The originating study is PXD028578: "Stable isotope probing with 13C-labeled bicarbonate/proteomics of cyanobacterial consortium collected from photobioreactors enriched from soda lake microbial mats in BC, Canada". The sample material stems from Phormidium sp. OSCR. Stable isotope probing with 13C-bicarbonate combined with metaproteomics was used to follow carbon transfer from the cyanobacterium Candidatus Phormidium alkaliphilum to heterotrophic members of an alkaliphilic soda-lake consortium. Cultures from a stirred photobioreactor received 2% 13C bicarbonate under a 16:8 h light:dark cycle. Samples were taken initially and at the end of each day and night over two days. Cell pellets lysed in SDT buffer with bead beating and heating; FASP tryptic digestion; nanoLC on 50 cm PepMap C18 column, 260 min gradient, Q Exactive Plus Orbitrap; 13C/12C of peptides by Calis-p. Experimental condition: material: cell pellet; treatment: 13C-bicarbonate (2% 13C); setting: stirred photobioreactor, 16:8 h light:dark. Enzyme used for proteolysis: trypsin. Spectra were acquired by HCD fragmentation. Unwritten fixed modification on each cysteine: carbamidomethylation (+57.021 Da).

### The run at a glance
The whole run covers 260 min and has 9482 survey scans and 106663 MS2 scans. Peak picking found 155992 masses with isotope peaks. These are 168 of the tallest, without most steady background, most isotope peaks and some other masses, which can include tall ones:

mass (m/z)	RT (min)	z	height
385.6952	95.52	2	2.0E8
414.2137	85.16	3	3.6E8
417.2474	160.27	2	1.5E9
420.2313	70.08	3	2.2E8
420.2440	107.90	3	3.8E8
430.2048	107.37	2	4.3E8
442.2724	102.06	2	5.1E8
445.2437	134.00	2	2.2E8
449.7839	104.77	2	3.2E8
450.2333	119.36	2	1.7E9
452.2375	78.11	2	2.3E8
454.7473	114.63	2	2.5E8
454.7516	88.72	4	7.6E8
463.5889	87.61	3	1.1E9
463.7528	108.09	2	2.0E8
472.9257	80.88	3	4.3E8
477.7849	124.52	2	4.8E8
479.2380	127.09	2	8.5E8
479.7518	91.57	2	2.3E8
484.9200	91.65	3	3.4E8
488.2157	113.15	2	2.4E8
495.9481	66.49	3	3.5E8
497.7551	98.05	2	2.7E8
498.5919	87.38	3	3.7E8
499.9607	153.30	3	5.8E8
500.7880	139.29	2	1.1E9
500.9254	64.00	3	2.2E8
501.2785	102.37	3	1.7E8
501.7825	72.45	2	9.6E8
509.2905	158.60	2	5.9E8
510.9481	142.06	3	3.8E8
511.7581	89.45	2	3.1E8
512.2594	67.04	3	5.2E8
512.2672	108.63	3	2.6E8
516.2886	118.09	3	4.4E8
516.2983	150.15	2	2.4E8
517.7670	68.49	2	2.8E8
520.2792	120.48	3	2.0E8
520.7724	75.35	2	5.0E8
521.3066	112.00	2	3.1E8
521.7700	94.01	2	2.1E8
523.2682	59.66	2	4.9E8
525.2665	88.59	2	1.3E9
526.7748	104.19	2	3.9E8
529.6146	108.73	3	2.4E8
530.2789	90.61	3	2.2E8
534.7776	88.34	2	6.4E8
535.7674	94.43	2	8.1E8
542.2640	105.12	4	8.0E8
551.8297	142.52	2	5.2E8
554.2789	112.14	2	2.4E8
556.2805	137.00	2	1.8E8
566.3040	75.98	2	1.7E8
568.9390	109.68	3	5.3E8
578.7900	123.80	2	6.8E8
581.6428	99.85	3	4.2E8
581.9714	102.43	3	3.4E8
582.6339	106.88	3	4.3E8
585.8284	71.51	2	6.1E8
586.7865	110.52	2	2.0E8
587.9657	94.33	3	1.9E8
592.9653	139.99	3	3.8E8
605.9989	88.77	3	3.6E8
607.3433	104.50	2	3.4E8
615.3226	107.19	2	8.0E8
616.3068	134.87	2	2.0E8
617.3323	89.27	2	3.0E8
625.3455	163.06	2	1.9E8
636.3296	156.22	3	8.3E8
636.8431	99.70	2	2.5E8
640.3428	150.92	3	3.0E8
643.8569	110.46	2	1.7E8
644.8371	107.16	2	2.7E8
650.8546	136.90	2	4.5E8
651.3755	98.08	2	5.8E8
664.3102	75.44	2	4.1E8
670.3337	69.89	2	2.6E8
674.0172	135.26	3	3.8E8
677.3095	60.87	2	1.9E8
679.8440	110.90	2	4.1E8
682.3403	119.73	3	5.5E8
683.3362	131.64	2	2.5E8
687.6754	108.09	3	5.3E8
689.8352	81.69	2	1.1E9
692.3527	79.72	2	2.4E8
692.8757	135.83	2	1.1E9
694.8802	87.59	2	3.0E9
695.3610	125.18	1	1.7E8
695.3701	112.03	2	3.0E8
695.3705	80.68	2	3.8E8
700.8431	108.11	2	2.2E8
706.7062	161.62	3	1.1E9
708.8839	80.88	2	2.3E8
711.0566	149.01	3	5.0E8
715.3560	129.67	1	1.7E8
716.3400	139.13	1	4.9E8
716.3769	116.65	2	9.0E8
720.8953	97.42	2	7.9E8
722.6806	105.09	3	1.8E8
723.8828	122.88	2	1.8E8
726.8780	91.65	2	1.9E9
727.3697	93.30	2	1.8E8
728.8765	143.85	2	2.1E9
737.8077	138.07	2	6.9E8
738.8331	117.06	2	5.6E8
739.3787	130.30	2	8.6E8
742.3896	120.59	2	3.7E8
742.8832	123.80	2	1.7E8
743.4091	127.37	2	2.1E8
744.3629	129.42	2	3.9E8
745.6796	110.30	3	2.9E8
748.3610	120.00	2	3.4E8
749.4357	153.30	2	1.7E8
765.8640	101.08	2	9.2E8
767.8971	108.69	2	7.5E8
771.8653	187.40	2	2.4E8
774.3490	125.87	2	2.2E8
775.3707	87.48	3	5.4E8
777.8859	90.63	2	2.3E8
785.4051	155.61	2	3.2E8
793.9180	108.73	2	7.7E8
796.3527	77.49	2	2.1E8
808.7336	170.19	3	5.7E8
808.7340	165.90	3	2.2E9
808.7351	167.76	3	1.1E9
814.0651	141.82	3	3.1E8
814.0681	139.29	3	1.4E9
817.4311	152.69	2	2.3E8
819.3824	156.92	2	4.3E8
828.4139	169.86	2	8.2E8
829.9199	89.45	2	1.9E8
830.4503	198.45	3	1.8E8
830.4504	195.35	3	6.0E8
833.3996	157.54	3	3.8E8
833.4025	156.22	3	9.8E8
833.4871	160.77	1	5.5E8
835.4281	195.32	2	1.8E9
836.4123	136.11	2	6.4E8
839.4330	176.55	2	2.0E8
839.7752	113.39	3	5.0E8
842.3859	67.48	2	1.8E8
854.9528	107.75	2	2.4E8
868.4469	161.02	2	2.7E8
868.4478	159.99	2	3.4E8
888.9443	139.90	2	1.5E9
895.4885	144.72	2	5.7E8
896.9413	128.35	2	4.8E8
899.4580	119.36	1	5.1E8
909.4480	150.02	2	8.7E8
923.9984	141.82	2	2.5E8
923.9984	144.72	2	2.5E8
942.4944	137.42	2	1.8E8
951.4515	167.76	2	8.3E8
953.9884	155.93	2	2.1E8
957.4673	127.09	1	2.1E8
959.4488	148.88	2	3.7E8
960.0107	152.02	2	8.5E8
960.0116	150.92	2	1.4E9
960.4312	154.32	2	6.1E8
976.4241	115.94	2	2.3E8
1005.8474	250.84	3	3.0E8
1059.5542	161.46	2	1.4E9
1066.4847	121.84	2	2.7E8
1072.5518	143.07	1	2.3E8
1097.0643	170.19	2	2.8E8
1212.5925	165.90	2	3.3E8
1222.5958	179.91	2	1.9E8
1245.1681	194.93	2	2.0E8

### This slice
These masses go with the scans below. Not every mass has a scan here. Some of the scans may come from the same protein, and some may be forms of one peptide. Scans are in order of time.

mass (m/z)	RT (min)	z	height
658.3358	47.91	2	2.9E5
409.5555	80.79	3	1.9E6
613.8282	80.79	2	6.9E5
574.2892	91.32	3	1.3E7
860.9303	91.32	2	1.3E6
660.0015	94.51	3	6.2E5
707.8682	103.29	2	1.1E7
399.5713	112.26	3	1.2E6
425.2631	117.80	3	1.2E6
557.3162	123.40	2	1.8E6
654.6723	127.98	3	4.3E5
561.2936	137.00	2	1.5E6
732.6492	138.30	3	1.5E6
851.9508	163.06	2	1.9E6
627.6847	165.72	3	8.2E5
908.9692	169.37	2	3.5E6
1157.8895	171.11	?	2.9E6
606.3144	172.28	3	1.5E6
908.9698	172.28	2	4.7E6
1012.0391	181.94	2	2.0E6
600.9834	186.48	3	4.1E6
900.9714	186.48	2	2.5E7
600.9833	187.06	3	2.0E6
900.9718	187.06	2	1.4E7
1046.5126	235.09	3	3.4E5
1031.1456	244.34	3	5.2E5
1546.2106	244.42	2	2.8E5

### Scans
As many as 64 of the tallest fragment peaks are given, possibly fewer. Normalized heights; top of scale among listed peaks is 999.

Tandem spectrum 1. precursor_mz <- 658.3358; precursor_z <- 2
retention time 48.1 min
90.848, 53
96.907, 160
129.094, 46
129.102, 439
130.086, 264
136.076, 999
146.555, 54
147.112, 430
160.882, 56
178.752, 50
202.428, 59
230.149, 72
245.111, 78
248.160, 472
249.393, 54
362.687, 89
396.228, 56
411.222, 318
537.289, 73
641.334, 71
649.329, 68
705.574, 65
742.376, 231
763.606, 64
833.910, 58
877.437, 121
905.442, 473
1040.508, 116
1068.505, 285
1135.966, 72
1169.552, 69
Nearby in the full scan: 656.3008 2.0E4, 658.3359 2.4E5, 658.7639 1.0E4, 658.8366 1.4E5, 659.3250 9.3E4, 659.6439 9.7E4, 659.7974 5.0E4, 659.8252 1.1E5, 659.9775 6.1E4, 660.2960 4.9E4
Rank 1: RELQNTYYTK
Chance of being right: 0.99
Assigned peaks:
129.102  y1-H2O
130.086  y1-NH3
136.076  immonium Y
147.112  y1
230.149  y2-H2O
248.160  y2
362.687  b6-H2O^2+
411.222  y3
641.334  b5
649.329  p-H2O^2+
742.376  b6
905.442  b7
1040.508  a8
1068.505  b8
1169.552  b9

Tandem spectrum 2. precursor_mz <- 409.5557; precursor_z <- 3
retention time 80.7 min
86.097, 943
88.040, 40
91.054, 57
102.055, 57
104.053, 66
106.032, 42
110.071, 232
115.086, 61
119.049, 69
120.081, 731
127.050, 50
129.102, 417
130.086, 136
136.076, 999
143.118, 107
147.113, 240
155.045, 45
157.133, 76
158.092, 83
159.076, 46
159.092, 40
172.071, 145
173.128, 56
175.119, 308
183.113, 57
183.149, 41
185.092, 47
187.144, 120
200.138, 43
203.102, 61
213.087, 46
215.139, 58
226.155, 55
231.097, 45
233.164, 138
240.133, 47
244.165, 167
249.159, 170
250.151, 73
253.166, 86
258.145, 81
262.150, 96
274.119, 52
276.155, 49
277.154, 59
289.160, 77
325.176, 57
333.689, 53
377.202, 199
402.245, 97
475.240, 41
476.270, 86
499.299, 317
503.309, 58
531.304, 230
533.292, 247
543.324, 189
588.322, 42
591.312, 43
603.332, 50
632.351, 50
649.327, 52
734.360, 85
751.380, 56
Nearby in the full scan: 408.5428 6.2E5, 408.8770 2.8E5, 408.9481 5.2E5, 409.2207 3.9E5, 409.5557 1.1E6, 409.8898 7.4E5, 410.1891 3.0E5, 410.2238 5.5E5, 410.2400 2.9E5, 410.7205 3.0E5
Rank 1: LRFNYGVTEK
Chance of being right: 0.99
Assigned peaks:
86.097  immonium L/I
102.055  immonium E
120.081  immonium F
129.102  y1-H2O
130.086  y1-NH3
136.076  immonium Y
147.113  y1
203.102  int. TE-CO
213.087  int. TE-H2O
231.097  int. TE
253.166  b2-NH3
258.145  y2-H2O
276.155  y2
377.202  y3
476.270  y4
503.309  a4
531.304  b4
533.292  y5
734.360  b6-NH3
751.380  b6

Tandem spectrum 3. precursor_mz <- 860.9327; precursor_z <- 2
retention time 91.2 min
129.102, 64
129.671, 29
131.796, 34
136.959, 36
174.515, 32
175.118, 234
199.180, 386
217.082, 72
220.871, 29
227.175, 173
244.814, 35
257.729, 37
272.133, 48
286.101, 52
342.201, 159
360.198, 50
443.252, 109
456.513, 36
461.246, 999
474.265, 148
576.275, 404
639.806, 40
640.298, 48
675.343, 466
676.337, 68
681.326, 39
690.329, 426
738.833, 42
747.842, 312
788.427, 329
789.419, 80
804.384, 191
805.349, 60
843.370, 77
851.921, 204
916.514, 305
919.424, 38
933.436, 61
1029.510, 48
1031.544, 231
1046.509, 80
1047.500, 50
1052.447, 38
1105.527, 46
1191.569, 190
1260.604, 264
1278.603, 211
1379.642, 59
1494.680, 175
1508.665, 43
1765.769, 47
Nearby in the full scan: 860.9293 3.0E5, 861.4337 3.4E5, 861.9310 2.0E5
Rank 1: LLDTSCDKIVDTANR
Chance of being right: 0.99
Assigned peaks:
175.118  y1
199.180  a2
217.082  int. DT
227.175  b2
272.133  y2-NH3
342.201  b3
360.198  y3
443.252  b4
461.246  y4
576.275  y5
639.806  y11^2+
675.343  y6
681.326  b12^2+
690.329  y12^2+
738.833  y13-H2O^2+
747.842  y13^2+
788.427  y7
804.384  y14^2+
805.349  b7
851.921  p-H2O^2+
916.514  y8
933.436  b8
1031.544  y9
1046.509  b9
1191.569  y10
1260.604  b11
1278.603  y11
1379.642  y12
1494.680  y13

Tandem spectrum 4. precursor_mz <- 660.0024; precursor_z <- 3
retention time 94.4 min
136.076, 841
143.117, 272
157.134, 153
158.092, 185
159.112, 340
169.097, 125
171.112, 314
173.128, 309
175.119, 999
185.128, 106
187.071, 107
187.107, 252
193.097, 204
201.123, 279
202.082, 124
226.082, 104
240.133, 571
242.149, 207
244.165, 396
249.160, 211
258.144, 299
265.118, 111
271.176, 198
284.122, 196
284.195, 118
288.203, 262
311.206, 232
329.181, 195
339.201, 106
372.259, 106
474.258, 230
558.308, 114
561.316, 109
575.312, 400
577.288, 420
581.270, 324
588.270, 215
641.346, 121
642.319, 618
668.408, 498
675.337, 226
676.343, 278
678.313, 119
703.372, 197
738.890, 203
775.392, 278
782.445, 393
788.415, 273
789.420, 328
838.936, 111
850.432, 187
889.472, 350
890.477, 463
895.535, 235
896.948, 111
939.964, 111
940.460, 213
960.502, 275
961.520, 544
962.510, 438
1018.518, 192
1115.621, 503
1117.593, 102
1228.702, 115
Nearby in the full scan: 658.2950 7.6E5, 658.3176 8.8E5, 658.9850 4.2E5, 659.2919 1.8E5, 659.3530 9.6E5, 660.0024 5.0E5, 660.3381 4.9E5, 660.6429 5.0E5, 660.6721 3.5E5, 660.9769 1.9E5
Rank 1: VSDAETM(+15.99)LGYINPQAKPK
Chance of being right: 0.99
Assigned peaks:
136.076  immonium Y
159.112  a2
169.097  b2-H2O
187.107  b2
244.165  y2
284.122  b3-H2O
372.259  y3
558.308  y10^2+
668.408  y6
738.890  y13^2+
782.445  y7
838.936  y15^2+
895.535  y8
939.964  y17^2+
940.460  y17^2+ isotope
1115.621  y10
1228.702  y11

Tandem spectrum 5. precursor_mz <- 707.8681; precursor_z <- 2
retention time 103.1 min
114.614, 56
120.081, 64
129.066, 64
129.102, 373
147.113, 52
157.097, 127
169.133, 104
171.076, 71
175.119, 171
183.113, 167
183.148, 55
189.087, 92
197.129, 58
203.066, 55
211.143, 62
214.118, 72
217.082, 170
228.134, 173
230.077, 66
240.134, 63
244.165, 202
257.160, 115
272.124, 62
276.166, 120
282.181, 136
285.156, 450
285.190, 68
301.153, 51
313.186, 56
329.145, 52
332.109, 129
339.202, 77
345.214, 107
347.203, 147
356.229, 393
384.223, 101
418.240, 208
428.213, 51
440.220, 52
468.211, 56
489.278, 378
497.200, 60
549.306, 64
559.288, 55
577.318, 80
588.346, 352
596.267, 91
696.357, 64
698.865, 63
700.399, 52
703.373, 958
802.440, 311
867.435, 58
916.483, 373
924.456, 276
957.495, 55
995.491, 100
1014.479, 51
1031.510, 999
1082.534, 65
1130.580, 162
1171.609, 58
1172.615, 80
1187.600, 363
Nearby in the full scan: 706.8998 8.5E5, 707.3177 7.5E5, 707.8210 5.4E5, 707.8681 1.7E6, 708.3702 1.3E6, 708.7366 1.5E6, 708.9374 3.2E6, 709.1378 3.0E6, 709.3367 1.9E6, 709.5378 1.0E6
Rank 1: AGVGVDNVDVAAATR
Chance of being right: 0.99
Assigned peaks:
129.066  b2
129.102  int. GV-CO
157.097  int. GV
175.119  y1
214.118  int. NV
228.134  b3
230.077  int. DN
257.160  a4
272.124  int. GVD
276.166  y2
285.156  b4
313.186  int. GVGV
329.145  int. VDN
347.203  y3
356.229  a5
384.223  b5
418.240  y4
428.213  int. VDNV
489.278  y5
588.346  y6
596.267  b7-NH3
698.865  p-H2O^2+
703.373  y7
802.440  y8
916.483  y9
1014.479  y10-NH3
1031.510  y10
1130.580  y11
1187.600  y12

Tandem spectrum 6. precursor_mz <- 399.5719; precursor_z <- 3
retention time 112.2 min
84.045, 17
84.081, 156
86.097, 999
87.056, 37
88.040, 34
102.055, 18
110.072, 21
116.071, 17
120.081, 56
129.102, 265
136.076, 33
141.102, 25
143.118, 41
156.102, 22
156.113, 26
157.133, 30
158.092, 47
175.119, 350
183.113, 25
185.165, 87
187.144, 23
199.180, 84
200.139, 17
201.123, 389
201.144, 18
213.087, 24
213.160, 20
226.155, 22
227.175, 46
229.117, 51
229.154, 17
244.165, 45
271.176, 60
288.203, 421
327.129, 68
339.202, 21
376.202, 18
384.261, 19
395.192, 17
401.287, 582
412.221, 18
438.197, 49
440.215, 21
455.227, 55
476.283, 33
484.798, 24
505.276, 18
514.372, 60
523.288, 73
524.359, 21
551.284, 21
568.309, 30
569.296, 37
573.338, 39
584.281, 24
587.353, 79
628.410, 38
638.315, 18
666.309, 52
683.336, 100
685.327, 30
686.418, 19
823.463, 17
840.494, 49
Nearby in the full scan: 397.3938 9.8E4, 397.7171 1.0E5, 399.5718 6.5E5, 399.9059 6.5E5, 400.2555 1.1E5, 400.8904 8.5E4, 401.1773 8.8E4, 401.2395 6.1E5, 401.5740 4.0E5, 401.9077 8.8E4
Rank 1: DIKPDNIIIR
Chance of being right: 0.50
Close rivals: DIKPDNIILR, 0.50
Mass alone cannot separate the I and L versions.
Assigned peaks under the best match:
84.081  immonium K-NH3
86.097  immonium L/I
87.056  immonium N
88.040  a1
158.092  y1-NH3
175.119  y1
199.180  int. II-CO
201.123  a2
201.144  y3^2+
213.087  int. PD
226.155  int. KP
227.175  int. II
229.117  b2
271.176  y2-NH3
288.203  y2
327.129  int. PDN
339.202  b3-H2O
384.261  y3-NH3
401.287  y3
440.215  int. PDNI
455.227  int. KPDN
476.283  y8-NH3^2+
484.798  y8^2+
514.372  y4
551.284  b5-H2O
569.296  b5
628.410  y5
666.309  b6-NH3
683.336  b6
823.463  y7-NH3
840.494  y7

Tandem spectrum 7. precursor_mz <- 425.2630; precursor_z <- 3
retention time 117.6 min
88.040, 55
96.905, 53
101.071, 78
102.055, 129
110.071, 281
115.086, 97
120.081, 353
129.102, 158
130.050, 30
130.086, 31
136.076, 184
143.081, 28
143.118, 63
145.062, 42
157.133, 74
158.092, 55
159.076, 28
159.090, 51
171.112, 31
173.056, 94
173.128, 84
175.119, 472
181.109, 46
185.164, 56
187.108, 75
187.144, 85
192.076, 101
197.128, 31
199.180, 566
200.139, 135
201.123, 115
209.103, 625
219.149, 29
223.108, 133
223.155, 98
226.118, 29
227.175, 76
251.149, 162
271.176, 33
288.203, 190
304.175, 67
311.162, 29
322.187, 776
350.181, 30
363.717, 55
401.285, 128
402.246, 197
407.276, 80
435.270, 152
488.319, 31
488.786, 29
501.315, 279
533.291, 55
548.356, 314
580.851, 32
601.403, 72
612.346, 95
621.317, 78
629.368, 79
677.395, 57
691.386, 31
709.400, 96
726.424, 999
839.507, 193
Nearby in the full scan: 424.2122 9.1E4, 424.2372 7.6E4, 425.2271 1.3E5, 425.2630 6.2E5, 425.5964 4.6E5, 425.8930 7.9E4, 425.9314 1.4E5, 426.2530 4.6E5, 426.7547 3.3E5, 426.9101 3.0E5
Rank 1: LIAHLPQVNLR
Chance of being right: 0.99
Assigned peaks:
101.071  immonium Q
110.071  immonium H
158.092  y1-NH3
175.119  y1
181.109  int. AH-CO
199.180  a2
209.103  int. AH
223.155  int. HL-CO
226.118  int. PQ
227.175  b2
251.149  int. HL
271.176  y2-NH3
288.203  y2
322.187  int. IAH
363.717  y6^2+
402.246  y3
407.276  a4
435.270  b4
488.786  y8^2+
501.315  y4
548.356  b5
580.851  y10^2+
612.346  y5-NH3
629.368  y5
709.400  y6-NH3
726.424  y6
839.507  y7

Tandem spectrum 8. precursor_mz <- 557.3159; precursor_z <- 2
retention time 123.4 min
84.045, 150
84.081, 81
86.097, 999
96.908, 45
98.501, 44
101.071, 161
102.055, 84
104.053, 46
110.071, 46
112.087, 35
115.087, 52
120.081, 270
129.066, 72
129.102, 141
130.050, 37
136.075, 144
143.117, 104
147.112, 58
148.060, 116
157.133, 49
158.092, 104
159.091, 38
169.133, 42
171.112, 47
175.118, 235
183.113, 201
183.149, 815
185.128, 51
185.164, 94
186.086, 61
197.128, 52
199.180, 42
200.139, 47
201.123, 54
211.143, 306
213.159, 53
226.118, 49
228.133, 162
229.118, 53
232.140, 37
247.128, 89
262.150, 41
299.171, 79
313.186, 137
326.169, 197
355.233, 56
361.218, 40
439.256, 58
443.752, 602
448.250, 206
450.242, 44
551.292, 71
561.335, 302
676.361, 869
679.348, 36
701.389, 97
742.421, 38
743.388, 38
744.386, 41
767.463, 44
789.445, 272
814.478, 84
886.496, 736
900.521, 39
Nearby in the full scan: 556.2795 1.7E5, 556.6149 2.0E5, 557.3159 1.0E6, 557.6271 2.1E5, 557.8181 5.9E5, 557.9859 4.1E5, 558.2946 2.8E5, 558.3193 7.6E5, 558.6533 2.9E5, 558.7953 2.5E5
Rank 1: GAVPIDLSVSR
Chance of being right: 0.99
Assigned peaks:
86.097  immonium L/I
101.071  a2
112.087  immonium R-NH3
129.066  b2
143.117  int. AV-CO
158.092  y1-NH3
169.133  int. VP-CO
171.112  int. AV
175.118  y1
183.113  int. LS-H2O
183.149  int. PI-CO
197.128  int. VP
200.139  a3
201.123  int. LS
211.143  int. PI
228.133  b3
229.118  int. ID
262.150  y2
326.169  int. PID
361.218  y3
439.256  int. PIDL
443.752  y8^2+
448.250  y4
561.335  y5
676.361  y6
789.445  y7
886.496  y8

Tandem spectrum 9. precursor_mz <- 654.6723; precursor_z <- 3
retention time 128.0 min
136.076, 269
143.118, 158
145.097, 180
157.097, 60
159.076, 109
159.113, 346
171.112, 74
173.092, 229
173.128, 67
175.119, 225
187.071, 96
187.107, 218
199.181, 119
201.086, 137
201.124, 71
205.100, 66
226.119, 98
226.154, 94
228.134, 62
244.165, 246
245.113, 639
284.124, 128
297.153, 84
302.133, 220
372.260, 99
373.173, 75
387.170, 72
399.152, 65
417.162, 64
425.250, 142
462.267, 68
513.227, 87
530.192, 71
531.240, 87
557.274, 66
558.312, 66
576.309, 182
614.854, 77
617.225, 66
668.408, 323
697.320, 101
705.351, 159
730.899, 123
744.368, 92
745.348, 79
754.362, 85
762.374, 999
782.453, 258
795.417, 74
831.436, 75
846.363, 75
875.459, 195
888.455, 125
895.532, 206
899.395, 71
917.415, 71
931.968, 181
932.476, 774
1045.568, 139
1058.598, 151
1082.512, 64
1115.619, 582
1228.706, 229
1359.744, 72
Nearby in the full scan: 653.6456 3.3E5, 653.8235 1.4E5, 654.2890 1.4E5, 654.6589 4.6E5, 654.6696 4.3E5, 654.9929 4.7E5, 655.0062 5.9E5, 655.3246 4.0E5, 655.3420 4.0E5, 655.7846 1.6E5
Against scan 4, the neutral mass is about 15.99 Da lighter. Shared peaks include scan 4's y2, y3, y6, y7, y8, y10, y10^2+ and y11. Shifted by that mass, divided by the ion's charge: that scan's y13^2+ to 730.899, y17^2+ to 931.968.
Rank 1: VSDAETMLGYINPQAKPK
Chance of being right: 0.99
Assigned peaks:
136.076  immonium Y
159.113  a2
187.107  b2
226.154  y2-H2O
244.165  y2
284.124  b3-H2O
297.153  int. PQA
302.133  b3
372.260  y3
373.173  b4
417.162  int. DAET
425.250  int. PQAK
558.312  y10^2+
614.854  y11^2+
668.408  y6
730.899  y13^2+
782.453  y7
795.417  y14^2+
888.455  y16^2+
895.532  y8
931.968  y17^2+
1058.598  y9
1115.619  y10
1228.706  y11
1359.744  y12

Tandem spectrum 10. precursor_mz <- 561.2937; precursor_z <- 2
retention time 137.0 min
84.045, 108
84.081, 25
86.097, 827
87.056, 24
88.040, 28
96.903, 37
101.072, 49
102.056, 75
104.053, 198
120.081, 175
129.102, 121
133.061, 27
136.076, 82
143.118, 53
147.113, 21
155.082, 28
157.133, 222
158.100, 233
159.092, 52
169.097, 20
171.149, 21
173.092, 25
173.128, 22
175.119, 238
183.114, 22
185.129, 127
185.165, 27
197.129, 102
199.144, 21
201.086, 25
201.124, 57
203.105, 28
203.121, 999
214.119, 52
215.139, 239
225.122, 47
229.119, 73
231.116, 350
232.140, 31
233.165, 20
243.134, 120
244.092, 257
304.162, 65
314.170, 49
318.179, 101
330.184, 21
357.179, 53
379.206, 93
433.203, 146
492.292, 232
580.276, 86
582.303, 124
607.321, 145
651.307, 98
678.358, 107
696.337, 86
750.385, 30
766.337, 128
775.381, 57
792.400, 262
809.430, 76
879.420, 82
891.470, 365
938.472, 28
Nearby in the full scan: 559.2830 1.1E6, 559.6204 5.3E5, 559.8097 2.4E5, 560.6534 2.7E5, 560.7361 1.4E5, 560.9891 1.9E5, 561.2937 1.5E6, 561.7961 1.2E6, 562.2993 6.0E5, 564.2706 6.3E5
Rank 1: MVVNADIFGR
Chance of being right: 0.99
Assigned peaks:
86.097  immonium L/I
87.056  immonium N
88.040  immonium D
104.053  immonium M
120.081  immonium F
171.149  int. VV-CO
175.119  y1
199.144  int. VV
201.124  int. DI-CO
203.121  a2
214.119  int. VN
229.119  int. DI
231.116  b2
232.140  y2
304.162  y5^2+
318.179  int. IFG
330.184  b3
379.206  y3
492.292  y4
607.321  y5
678.358  y6
775.381  y7-NH3
792.400  y7
891.470  y8

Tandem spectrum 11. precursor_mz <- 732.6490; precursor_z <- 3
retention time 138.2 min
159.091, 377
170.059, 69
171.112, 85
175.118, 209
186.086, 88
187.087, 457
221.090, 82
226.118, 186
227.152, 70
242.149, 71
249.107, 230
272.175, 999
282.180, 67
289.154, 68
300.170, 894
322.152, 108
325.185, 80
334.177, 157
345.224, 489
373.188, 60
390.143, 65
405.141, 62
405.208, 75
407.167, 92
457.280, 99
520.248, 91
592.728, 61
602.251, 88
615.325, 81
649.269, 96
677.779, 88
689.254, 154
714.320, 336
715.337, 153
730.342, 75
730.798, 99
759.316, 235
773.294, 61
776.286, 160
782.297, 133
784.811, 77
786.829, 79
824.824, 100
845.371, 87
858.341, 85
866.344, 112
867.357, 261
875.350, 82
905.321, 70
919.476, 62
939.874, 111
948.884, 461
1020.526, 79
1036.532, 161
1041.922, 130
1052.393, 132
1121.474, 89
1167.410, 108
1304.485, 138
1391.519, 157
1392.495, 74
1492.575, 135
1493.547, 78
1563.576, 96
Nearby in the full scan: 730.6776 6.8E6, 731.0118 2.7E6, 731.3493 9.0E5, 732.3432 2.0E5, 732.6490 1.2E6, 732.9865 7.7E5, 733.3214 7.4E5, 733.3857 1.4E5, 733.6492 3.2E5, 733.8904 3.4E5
Rank 1: IWYGIATSHDFESHDGMTE
Chance of being right: 0.99
Assigned peaks:
159.091  immonium W
171.112  int. GI
221.090  int. YG
242.149  int. GIA
249.107  y2
272.175  a2
300.170  b2
334.177  int. YGI
405.141  int. DGMT
405.208  int. YGIA
407.167  int. WYG
520.248  b4
615.325  b5-H2O
689.254  y6
773.294  y14-H2O^2+
776.286  y7
782.297  y14^2+
858.341  y16-H2O^2+
867.357  y16^2+
905.321  y8
939.874  y17-H2O^2+
948.884  y17^2+
1041.922  y18^2+
1052.393  y9
1167.410  y10
1304.485  y11
1391.519  y12
1492.575  y13
1563.576  y14

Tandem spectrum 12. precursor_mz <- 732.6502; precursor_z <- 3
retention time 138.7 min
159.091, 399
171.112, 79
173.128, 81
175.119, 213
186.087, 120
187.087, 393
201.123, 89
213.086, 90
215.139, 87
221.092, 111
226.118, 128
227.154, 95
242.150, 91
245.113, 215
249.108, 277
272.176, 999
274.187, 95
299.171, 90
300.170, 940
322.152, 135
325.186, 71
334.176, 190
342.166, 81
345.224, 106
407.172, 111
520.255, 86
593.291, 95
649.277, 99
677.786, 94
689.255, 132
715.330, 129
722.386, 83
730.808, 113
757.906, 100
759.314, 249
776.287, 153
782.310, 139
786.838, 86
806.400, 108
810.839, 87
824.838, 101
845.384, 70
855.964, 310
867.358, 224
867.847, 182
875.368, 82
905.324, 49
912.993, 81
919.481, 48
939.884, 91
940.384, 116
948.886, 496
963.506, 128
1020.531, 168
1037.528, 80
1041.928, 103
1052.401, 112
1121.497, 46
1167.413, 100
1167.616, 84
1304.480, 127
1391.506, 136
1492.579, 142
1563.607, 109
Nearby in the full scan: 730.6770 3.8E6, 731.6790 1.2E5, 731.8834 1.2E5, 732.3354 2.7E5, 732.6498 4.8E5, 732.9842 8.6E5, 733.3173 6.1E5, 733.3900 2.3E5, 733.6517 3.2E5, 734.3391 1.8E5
The same precursor as scan 11. Recurring here: scan 11's y11, y12, y13, y14, y14^2+, y16^2+, y17^2+ and y18^2+.
Rank 1: IWYGIATSHDFESHDGMTE
Chance of being right: 0.99
Assigned peaks:
159.091  immonium W
171.112  int. GI
221.092  int. YG
242.150  int. GIA
249.108  y2
272.176  a2
300.170  b2
334.176  int. YGI
407.172  int. WYG
520.255  b4
689.255  y6
776.287  y7
782.310  y14^2+
867.358  y16^2+
905.324  y8
939.884  y17-H2O^2+
940.384  y17-H2O^2+ isotope
948.886  y17^2+
1041.928  y18^2+
1052.401  y9
1167.413  y10
1304.480  y11
1391.506  y12
1492.579  y13
1563.607  y14

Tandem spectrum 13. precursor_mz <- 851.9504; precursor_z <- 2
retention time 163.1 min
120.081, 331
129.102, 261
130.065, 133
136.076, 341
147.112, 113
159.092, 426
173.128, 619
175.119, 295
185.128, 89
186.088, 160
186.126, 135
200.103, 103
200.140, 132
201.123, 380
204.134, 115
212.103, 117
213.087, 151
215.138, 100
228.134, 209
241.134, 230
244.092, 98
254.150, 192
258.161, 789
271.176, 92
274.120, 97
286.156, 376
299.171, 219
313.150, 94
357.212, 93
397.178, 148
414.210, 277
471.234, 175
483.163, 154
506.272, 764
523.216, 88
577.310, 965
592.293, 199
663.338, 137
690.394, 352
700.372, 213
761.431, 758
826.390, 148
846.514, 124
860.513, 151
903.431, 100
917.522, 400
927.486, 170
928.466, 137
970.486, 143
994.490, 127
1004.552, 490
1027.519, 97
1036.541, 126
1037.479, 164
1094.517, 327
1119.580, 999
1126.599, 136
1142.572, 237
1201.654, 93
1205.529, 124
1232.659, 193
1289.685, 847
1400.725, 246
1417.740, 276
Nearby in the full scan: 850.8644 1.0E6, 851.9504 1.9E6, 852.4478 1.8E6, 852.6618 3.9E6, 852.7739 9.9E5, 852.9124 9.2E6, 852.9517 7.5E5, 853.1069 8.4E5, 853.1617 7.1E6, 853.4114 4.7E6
Rank 1: WVQGIDSGVAIAPSFR
Chance of being right: 0.99
Assigned peaks:
120.081  immonium F
159.092  immonium W
175.119  y1
185.128  int. AI
186.088  int. QG
200.140  int. VQ-CO
228.134  int. VQ
258.161  a2
286.156  b2
299.171  int. QGI
414.210  b3
471.234  b4
506.272  y4
577.310  y5
690.394  y6
700.372  y14-H2O^2+
761.431  y7
917.522  y9
1004.552  y10
1119.580  y11
1126.599  b11
1232.659  y12
1289.685  y13
1400.725  y14-NH3
1417.740  y14

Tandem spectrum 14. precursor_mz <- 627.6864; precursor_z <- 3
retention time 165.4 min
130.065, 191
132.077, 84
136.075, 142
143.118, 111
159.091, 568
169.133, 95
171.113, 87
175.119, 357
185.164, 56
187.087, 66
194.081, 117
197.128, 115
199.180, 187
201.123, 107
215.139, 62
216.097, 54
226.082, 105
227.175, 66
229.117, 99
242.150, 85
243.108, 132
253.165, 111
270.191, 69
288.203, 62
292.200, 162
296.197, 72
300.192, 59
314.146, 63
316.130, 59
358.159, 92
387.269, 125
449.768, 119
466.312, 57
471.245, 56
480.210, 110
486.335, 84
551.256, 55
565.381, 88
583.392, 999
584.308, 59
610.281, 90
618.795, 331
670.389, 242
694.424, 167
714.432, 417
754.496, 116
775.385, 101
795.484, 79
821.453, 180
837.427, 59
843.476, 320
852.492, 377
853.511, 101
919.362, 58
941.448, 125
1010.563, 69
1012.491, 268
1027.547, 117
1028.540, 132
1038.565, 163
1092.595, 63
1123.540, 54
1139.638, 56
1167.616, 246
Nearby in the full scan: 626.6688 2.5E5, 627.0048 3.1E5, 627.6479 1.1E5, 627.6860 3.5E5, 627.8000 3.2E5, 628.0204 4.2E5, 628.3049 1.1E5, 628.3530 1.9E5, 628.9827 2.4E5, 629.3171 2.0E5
Rank 1: LRPVVETGWEMPVVLR
Chance of being right: 0.99
Assigned peaks:
159.091  immonium W
169.133  int. PV-CO
175.119  y1
197.128  int. PV
201.123  int. VE-CO
229.117  int. VE
253.165  b2-NH3
270.191  b2
288.203  y2
292.200  y5^2+
296.197  int. PVV
316.130  int. WE
387.269  y3
466.312  b4
486.335  y4
565.381  b5
583.392  y5
584.308  b10^2+
694.424  b6
714.432  y6
843.476  y7
852.492  b8
1038.565  b9
1167.616  b10

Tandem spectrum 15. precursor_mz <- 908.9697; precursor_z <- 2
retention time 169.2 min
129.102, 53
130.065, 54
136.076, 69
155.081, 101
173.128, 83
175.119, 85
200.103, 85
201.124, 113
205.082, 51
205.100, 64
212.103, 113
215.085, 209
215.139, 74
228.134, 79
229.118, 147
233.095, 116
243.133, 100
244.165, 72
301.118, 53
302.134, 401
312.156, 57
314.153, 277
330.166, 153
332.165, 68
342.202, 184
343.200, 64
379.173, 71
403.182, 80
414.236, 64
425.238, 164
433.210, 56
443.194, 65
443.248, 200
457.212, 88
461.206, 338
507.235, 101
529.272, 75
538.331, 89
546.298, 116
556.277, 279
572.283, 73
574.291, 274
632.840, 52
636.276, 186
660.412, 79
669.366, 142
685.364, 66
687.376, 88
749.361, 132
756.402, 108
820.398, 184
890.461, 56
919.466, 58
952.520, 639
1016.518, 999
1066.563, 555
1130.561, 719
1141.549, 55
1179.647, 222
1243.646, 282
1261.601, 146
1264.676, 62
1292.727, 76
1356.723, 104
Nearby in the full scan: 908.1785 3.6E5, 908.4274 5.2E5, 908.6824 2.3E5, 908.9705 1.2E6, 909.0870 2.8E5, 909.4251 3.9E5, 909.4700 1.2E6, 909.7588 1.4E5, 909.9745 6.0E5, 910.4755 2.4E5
Rank 1: MTVELINPVAIEQGM(+15.99)R
Chance of being right: 0.99
Assigned peaks:
173.128  int. TV-CO
175.119  y1
201.124  int. TV
205.100  a2
212.103  int. NP
215.085  b2-H2O
215.139  int. EL-CO
228.134  int. IN
229.118  int. VE
233.095  b2
243.133  int. EL
312.156  int. TVE-H2O
314.153  b3-H2O
330.166  int. TVE
332.165  b3
342.202  int. VEL
379.173  y3
433.210  a4
443.194  b4-H2O
443.248  int. TVEL
461.206  b4
507.235  y4
546.298  a5
556.277  b5-H2O
574.291  b5
636.276  y5
669.366  b6-H2O
685.364  y6-CH4SO
687.376  b6
749.361  y6
756.402  y7-CH4SO
820.398  y7
919.466  y8
952.520  y9-CH4SO
1016.518  y9
1066.563  y10-CH4SO
1130.561  y10
1179.647  y11-CH4SO
1243.646  y11
1292.727  y12-CH4SO
1356.723  y12

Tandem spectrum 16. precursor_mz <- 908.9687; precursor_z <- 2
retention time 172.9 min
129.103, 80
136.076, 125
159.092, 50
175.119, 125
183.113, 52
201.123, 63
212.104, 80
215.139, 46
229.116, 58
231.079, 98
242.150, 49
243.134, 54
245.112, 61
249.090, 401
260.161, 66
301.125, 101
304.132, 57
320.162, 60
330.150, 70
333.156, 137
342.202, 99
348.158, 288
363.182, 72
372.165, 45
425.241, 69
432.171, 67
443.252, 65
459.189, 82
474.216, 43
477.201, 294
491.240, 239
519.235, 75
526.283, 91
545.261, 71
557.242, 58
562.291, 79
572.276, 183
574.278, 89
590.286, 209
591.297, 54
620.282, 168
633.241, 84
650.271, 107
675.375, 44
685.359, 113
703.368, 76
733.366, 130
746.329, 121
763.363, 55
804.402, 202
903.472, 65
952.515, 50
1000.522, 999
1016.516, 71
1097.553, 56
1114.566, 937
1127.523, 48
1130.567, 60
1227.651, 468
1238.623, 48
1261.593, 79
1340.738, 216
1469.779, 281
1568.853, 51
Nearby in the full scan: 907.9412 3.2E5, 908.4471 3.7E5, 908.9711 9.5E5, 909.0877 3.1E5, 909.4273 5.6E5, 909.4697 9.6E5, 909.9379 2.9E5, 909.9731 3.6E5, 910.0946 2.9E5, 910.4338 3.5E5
Rank 1: M(+15.99)TVELINPVAIEQGMR
Chance of being right: 0.99
Assigned peaks:
175.119  y1
183.113  int. TV-H2O
201.123  int. TV
212.104  int. NP
215.139  int. EL-CO
229.116  int. VE
231.079  b2-H2O
243.134  int. EL
249.090  b2
320.162  a3
330.150  b3-H2O
342.202  int. VEL
348.158  b3
363.182  y3
443.252  int. TVEL
459.189  b4-H2O
474.216  y4-NH3
477.201  b4
491.240  y4
526.283  b5-CH4SO
562.291  a5
572.276  b5-H2O
590.286  b5
620.282  y5
675.375  a6
685.359  b6-H2O
703.368  b6
733.366  y6
804.402  y7
903.472  y8
1000.522  y9
1114.566  y10
1227.651  y11
1340.738  y12
1469.779  y13
1568.853  y14

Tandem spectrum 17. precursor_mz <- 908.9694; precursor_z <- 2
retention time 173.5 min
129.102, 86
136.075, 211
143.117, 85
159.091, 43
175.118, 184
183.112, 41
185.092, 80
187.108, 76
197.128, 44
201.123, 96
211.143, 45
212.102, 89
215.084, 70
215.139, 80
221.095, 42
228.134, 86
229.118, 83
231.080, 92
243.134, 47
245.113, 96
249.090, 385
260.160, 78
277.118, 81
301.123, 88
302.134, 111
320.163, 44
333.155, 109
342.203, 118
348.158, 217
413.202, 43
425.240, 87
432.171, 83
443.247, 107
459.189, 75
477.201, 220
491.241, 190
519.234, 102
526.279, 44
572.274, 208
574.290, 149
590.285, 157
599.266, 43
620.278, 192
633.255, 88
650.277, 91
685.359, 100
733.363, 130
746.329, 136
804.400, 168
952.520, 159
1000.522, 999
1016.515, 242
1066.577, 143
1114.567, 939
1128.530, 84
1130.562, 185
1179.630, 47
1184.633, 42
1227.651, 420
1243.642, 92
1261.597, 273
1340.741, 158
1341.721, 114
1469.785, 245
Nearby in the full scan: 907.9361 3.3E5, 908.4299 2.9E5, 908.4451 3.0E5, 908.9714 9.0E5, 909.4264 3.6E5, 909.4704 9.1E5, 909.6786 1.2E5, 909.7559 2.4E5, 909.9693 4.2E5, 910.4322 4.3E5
Same precursor as scan 16. Recurring here: that scan's y5, y6, y7, y9, y10, y11, y12 and y13.
Rank 1: M(+15.99)TVELINPVAIEQGMR
Chance of being right: 0.99
Assigned peaks:
175.118  y1
183.112  int. TV-H2O
185.092  b2-CH4SO
197.128  int. PV
201.123  int. TV
212.102  int. NP
215.139  int. EL-CO
221.095  a2
228.134  int. IN
229.118  int. VE
231.080  b2-H2O
243.134  int. EL
249.090  b2
320.163  a3
342.203  int. VEL
348.158  b3
413.202  b4-CH4SO
443.247  int. TVEL
459.189  b4-H2O
477.201  b4
491.241  y4
572.274  b5-H2O
590.285  b5
620.278  y5
685.359  b6-H2O
733.363  y6
804.400  y7
1000.522  y9
1114.567  y10
1179.630  b11-H2O
1227.651  y11
1340.741  y12
1469.785  y13

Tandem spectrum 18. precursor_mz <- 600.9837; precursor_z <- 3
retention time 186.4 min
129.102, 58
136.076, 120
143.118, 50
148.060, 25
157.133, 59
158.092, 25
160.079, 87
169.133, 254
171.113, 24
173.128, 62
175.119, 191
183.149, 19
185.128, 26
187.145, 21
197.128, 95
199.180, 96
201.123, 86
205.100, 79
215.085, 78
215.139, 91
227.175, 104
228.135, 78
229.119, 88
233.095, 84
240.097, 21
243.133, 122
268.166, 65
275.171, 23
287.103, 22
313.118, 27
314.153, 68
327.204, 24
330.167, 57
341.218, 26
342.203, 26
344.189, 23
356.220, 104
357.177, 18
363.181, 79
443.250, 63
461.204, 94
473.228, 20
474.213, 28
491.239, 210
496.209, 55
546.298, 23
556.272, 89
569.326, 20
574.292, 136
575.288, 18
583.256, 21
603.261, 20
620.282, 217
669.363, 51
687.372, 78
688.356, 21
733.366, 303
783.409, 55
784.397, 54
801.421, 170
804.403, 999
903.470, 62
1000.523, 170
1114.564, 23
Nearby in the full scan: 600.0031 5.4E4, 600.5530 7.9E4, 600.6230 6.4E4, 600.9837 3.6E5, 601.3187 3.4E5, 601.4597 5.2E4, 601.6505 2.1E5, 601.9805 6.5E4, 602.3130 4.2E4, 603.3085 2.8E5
Against scan 16, this peptide measures about 15.99 Da lighter. Recurring here: scan 16's y3, y4, y5, y6, y7, y8, y9 and y10. Moved by the same mass: scan 16's b2 to 233.095, b4 to 461.204, b5 to 574.292, b6 to 687.372.
Rank 1: MTVELINPVAIEQGMR
Chance of being right: 0.99
Assigned peaks:
143.118  int. VA-CO
157.133  int. AI-CO
158.092  y1-NH3
169.133  int. PV-CO
171.113  int. VA
173.128  int. TV-CO
175.119  y1
185.128  int. AI
197.128  int. PV
199.180  int. LI-CO
201.123  int. TV
205.100  a2
215.085  b2-H2O
215.139  int. EL-CO
227.175  int. LI
228.135  int. IN
229.119  int. VE
233.095  b2
243.133  int. EL
268.166  int. PVA
314.153  b3-H2O
330.167  int. TVE
341.218  int. LIN
342.203  int. VEL
356.220  int. ELI
363.181  y3
443.250  int. TVEL
461.204  b4
473.228  y4-H2O
474.213  y4-NH3
491.239  y4
546.298  a5
574.292  b5
603.261  y5-NH3
620.282  y5
669.363  b6-H2O
687.372  b6
733.366  y6
783.409  b7-H2O
784.397  b7-NH3
801.421  b7
804.403  y7
903.470  y8
1000.523  y9
1114.564  y10

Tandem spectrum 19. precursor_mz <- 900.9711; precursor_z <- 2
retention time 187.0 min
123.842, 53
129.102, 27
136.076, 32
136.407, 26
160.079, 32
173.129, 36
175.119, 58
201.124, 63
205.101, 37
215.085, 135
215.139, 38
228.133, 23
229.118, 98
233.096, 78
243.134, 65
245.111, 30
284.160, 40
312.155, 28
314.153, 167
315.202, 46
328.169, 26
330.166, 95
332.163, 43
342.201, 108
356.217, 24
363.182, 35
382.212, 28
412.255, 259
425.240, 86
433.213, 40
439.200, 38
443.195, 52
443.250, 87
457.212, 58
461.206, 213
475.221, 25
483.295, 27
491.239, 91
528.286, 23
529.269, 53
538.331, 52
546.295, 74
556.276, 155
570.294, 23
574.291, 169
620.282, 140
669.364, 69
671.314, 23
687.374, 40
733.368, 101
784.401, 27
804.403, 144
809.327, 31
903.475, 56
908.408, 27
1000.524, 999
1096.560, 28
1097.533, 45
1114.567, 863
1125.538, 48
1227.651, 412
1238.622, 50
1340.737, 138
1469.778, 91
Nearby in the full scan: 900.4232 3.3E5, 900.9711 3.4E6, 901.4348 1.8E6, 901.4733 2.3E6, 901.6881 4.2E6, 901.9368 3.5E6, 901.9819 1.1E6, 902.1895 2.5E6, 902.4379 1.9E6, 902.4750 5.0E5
The same neutral mass as scan 18, in a different charge state. The peaks in common include that scan's y3, y4, y5, y6, y7, y8, y9 and y10.
Rank 1: MTVELINPVAIEQGMR
Chance of being right: 0.99
Assigned peaks:
173.129  int. TV-CO
175.119  y1
201.124  int. TV
205.101  a2
215.085  b2-H2O
215.139  int. EL-CO
228.133  int. IN
229.118  int. VE
233.096  b2
243.134  int. EL
312.155  int. TVE-H2O
314.153  b3-H2O
330.166  int. TVE
332.163  b3
342.201  int. VEL
356.217  int. ELI
363.182  y3
382.212  int. NPVA
433.213  a4
443.195  b4-H2O
443.250  int. TVEL
461.206  b4
491.239  y4
546.295  a5
556.276  b5-H2O
574.291  b5
620.282  y5
669.364  b6-H2O
687.374  b6
733.368  y6
804.403  y7
903.475  y8
1000.524  y9
1096.560  y10-H2O
1097.533  y10-NH3
1114.567  y10
1227.651  y11
1340.737  y12
1469.778  y13

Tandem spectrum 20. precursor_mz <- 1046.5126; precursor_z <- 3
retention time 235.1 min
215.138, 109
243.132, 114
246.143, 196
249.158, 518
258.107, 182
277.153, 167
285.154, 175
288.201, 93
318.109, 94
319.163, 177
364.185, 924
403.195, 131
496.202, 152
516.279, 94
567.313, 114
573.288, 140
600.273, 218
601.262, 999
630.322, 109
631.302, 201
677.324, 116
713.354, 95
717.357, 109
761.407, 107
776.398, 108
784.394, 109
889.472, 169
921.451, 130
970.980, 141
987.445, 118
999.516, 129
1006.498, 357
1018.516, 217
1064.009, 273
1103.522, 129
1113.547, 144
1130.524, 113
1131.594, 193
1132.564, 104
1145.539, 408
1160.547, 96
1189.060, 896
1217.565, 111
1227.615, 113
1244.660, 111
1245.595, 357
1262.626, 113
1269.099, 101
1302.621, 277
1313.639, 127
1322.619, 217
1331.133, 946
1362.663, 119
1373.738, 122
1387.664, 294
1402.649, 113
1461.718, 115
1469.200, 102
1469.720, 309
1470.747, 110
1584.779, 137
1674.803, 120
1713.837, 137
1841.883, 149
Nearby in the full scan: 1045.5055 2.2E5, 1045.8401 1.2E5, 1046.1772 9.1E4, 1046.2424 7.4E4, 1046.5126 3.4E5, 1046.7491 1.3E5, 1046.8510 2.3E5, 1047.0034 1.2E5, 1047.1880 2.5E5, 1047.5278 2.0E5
Rank 1: SIYIGNLSYDAVQEDLEEVFREYGTVK
Chance of being right: 0.99
Assigned peaks:
215.138  int. LE-CO
243.132  int. LE
249.158  int. IY-CO
258.107  int. QE
277.153  int. IY
285.154  int. IGN
364.185  b3
516.279  b5-H2O
567.313  y5
630.322  b6-H2O
631.302  b6-NH3
761.407  b7
921.451  y15^2+
970.980  y16^2+
999.516  y8
1006.498  y17^2+
1064.009  y18^2+
1145.539  y19^2+
1189.060  y20^2+
1227.615  y10
1245.595  y21^2+
1302.621  y22^2+
1322.619  y23-NH3^2+
1331.133  y23^2+
1387.664  y24^2+
1469.200  y25^2+
1584.779  y13
1713.837  y14
1841.883  y15

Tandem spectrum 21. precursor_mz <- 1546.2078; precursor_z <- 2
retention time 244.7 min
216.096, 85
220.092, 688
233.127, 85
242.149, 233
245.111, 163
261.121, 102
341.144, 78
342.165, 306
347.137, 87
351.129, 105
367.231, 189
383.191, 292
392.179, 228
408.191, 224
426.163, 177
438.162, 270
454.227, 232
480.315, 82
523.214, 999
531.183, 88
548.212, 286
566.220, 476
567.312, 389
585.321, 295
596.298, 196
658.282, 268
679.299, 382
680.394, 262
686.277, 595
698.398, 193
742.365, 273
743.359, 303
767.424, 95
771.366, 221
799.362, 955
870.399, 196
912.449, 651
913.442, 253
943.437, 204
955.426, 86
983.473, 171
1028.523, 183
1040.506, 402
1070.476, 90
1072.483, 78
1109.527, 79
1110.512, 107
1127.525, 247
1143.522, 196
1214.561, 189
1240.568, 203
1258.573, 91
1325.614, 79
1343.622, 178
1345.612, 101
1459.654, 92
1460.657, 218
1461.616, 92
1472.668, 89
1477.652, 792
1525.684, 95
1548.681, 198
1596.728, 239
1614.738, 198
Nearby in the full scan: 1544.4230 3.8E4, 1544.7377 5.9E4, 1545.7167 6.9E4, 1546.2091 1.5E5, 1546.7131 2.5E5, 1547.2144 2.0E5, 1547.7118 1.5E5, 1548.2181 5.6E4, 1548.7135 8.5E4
Rank 1: EASIALLSNEDAEEAAPYFDYIIQSMSN
Chance of being right: 0.90
Assigned peaks:
216.096  int. QS
220.092  y2
233.127  int. PY-CO
242.149  int. IQ
261.121  int. PY
347.137  int. QSM
351.129  y3
383.191  b4-H2O
392.179  int. DYI
408.191  int. PYF
426.163  int. YFD
438.162  y4
454.227  b5-H2O
523.214  int. PYFD
548.212  y5-H2O
566.220  y5
567.312  b6-H2O
585.321  b6
679.299  y6
680.394  b7-H2O
686.277  int. PYFDY
698.398  b7
767.424  b8-H2O
799.362  int. PYFDYI
1028.523  b10
1070.476  y9
1325.614  b13-H2O
1343.622  b13
1459.654  y12-H2O
1472.668  b14
1477.652  y12
1525.684  b15-H2O
1548.681  y13
1596.728  b16-H2O
1614.738  b16

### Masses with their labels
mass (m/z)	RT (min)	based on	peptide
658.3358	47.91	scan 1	RELQNTYYTK
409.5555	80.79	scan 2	LRFNYGVTEK
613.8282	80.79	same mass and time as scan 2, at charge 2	LRFNYGVTEK
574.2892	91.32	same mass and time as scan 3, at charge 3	LLDTSCDKIVDTANR
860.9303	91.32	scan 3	LLDTSCDKIVDTANR
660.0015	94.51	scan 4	VSDAETM(+15.99)LGYINPQAKPK
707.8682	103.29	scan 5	AGVGVDNVDVAAATR
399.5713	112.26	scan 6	DIKPDNIIIR (I or L uncertain)
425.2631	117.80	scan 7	LIAHLPQVNLR
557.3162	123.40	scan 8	GAVPIDLSVSR
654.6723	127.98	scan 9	VSDAETMLGYINPQAKPK
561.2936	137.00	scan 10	MVVNADIFGR
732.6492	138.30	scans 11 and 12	IWYGIATSHDFESHDGMTE
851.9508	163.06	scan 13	WVQGIDSGVAIAPSFR
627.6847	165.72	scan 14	LRPVVETGWEMPVVLR
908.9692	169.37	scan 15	MTVELINPVAIEQGM(+15.99)R
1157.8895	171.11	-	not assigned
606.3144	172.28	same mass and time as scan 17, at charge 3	M(+15.99)TVELINPVAIEQGMR
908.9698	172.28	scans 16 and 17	M(+15.99)TVELINPVAIEQGMR
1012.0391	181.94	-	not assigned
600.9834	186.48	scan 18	MTVELINPVAIEQGMR
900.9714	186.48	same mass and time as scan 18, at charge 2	MTVELINPVAIEQGMR
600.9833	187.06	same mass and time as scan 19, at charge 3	MTVELINPVAIEQGMR
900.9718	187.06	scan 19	MTVELINPVAIEQGMR
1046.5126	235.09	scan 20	SIYIGNLSYDAVQEDLEEVFREYGTVK
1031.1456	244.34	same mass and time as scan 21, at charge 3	EASIALLSNEDAEEAAPYFDYIIQSMSN
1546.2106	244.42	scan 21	EASIALLSNEDAEEAAPYFDYIIQSMSN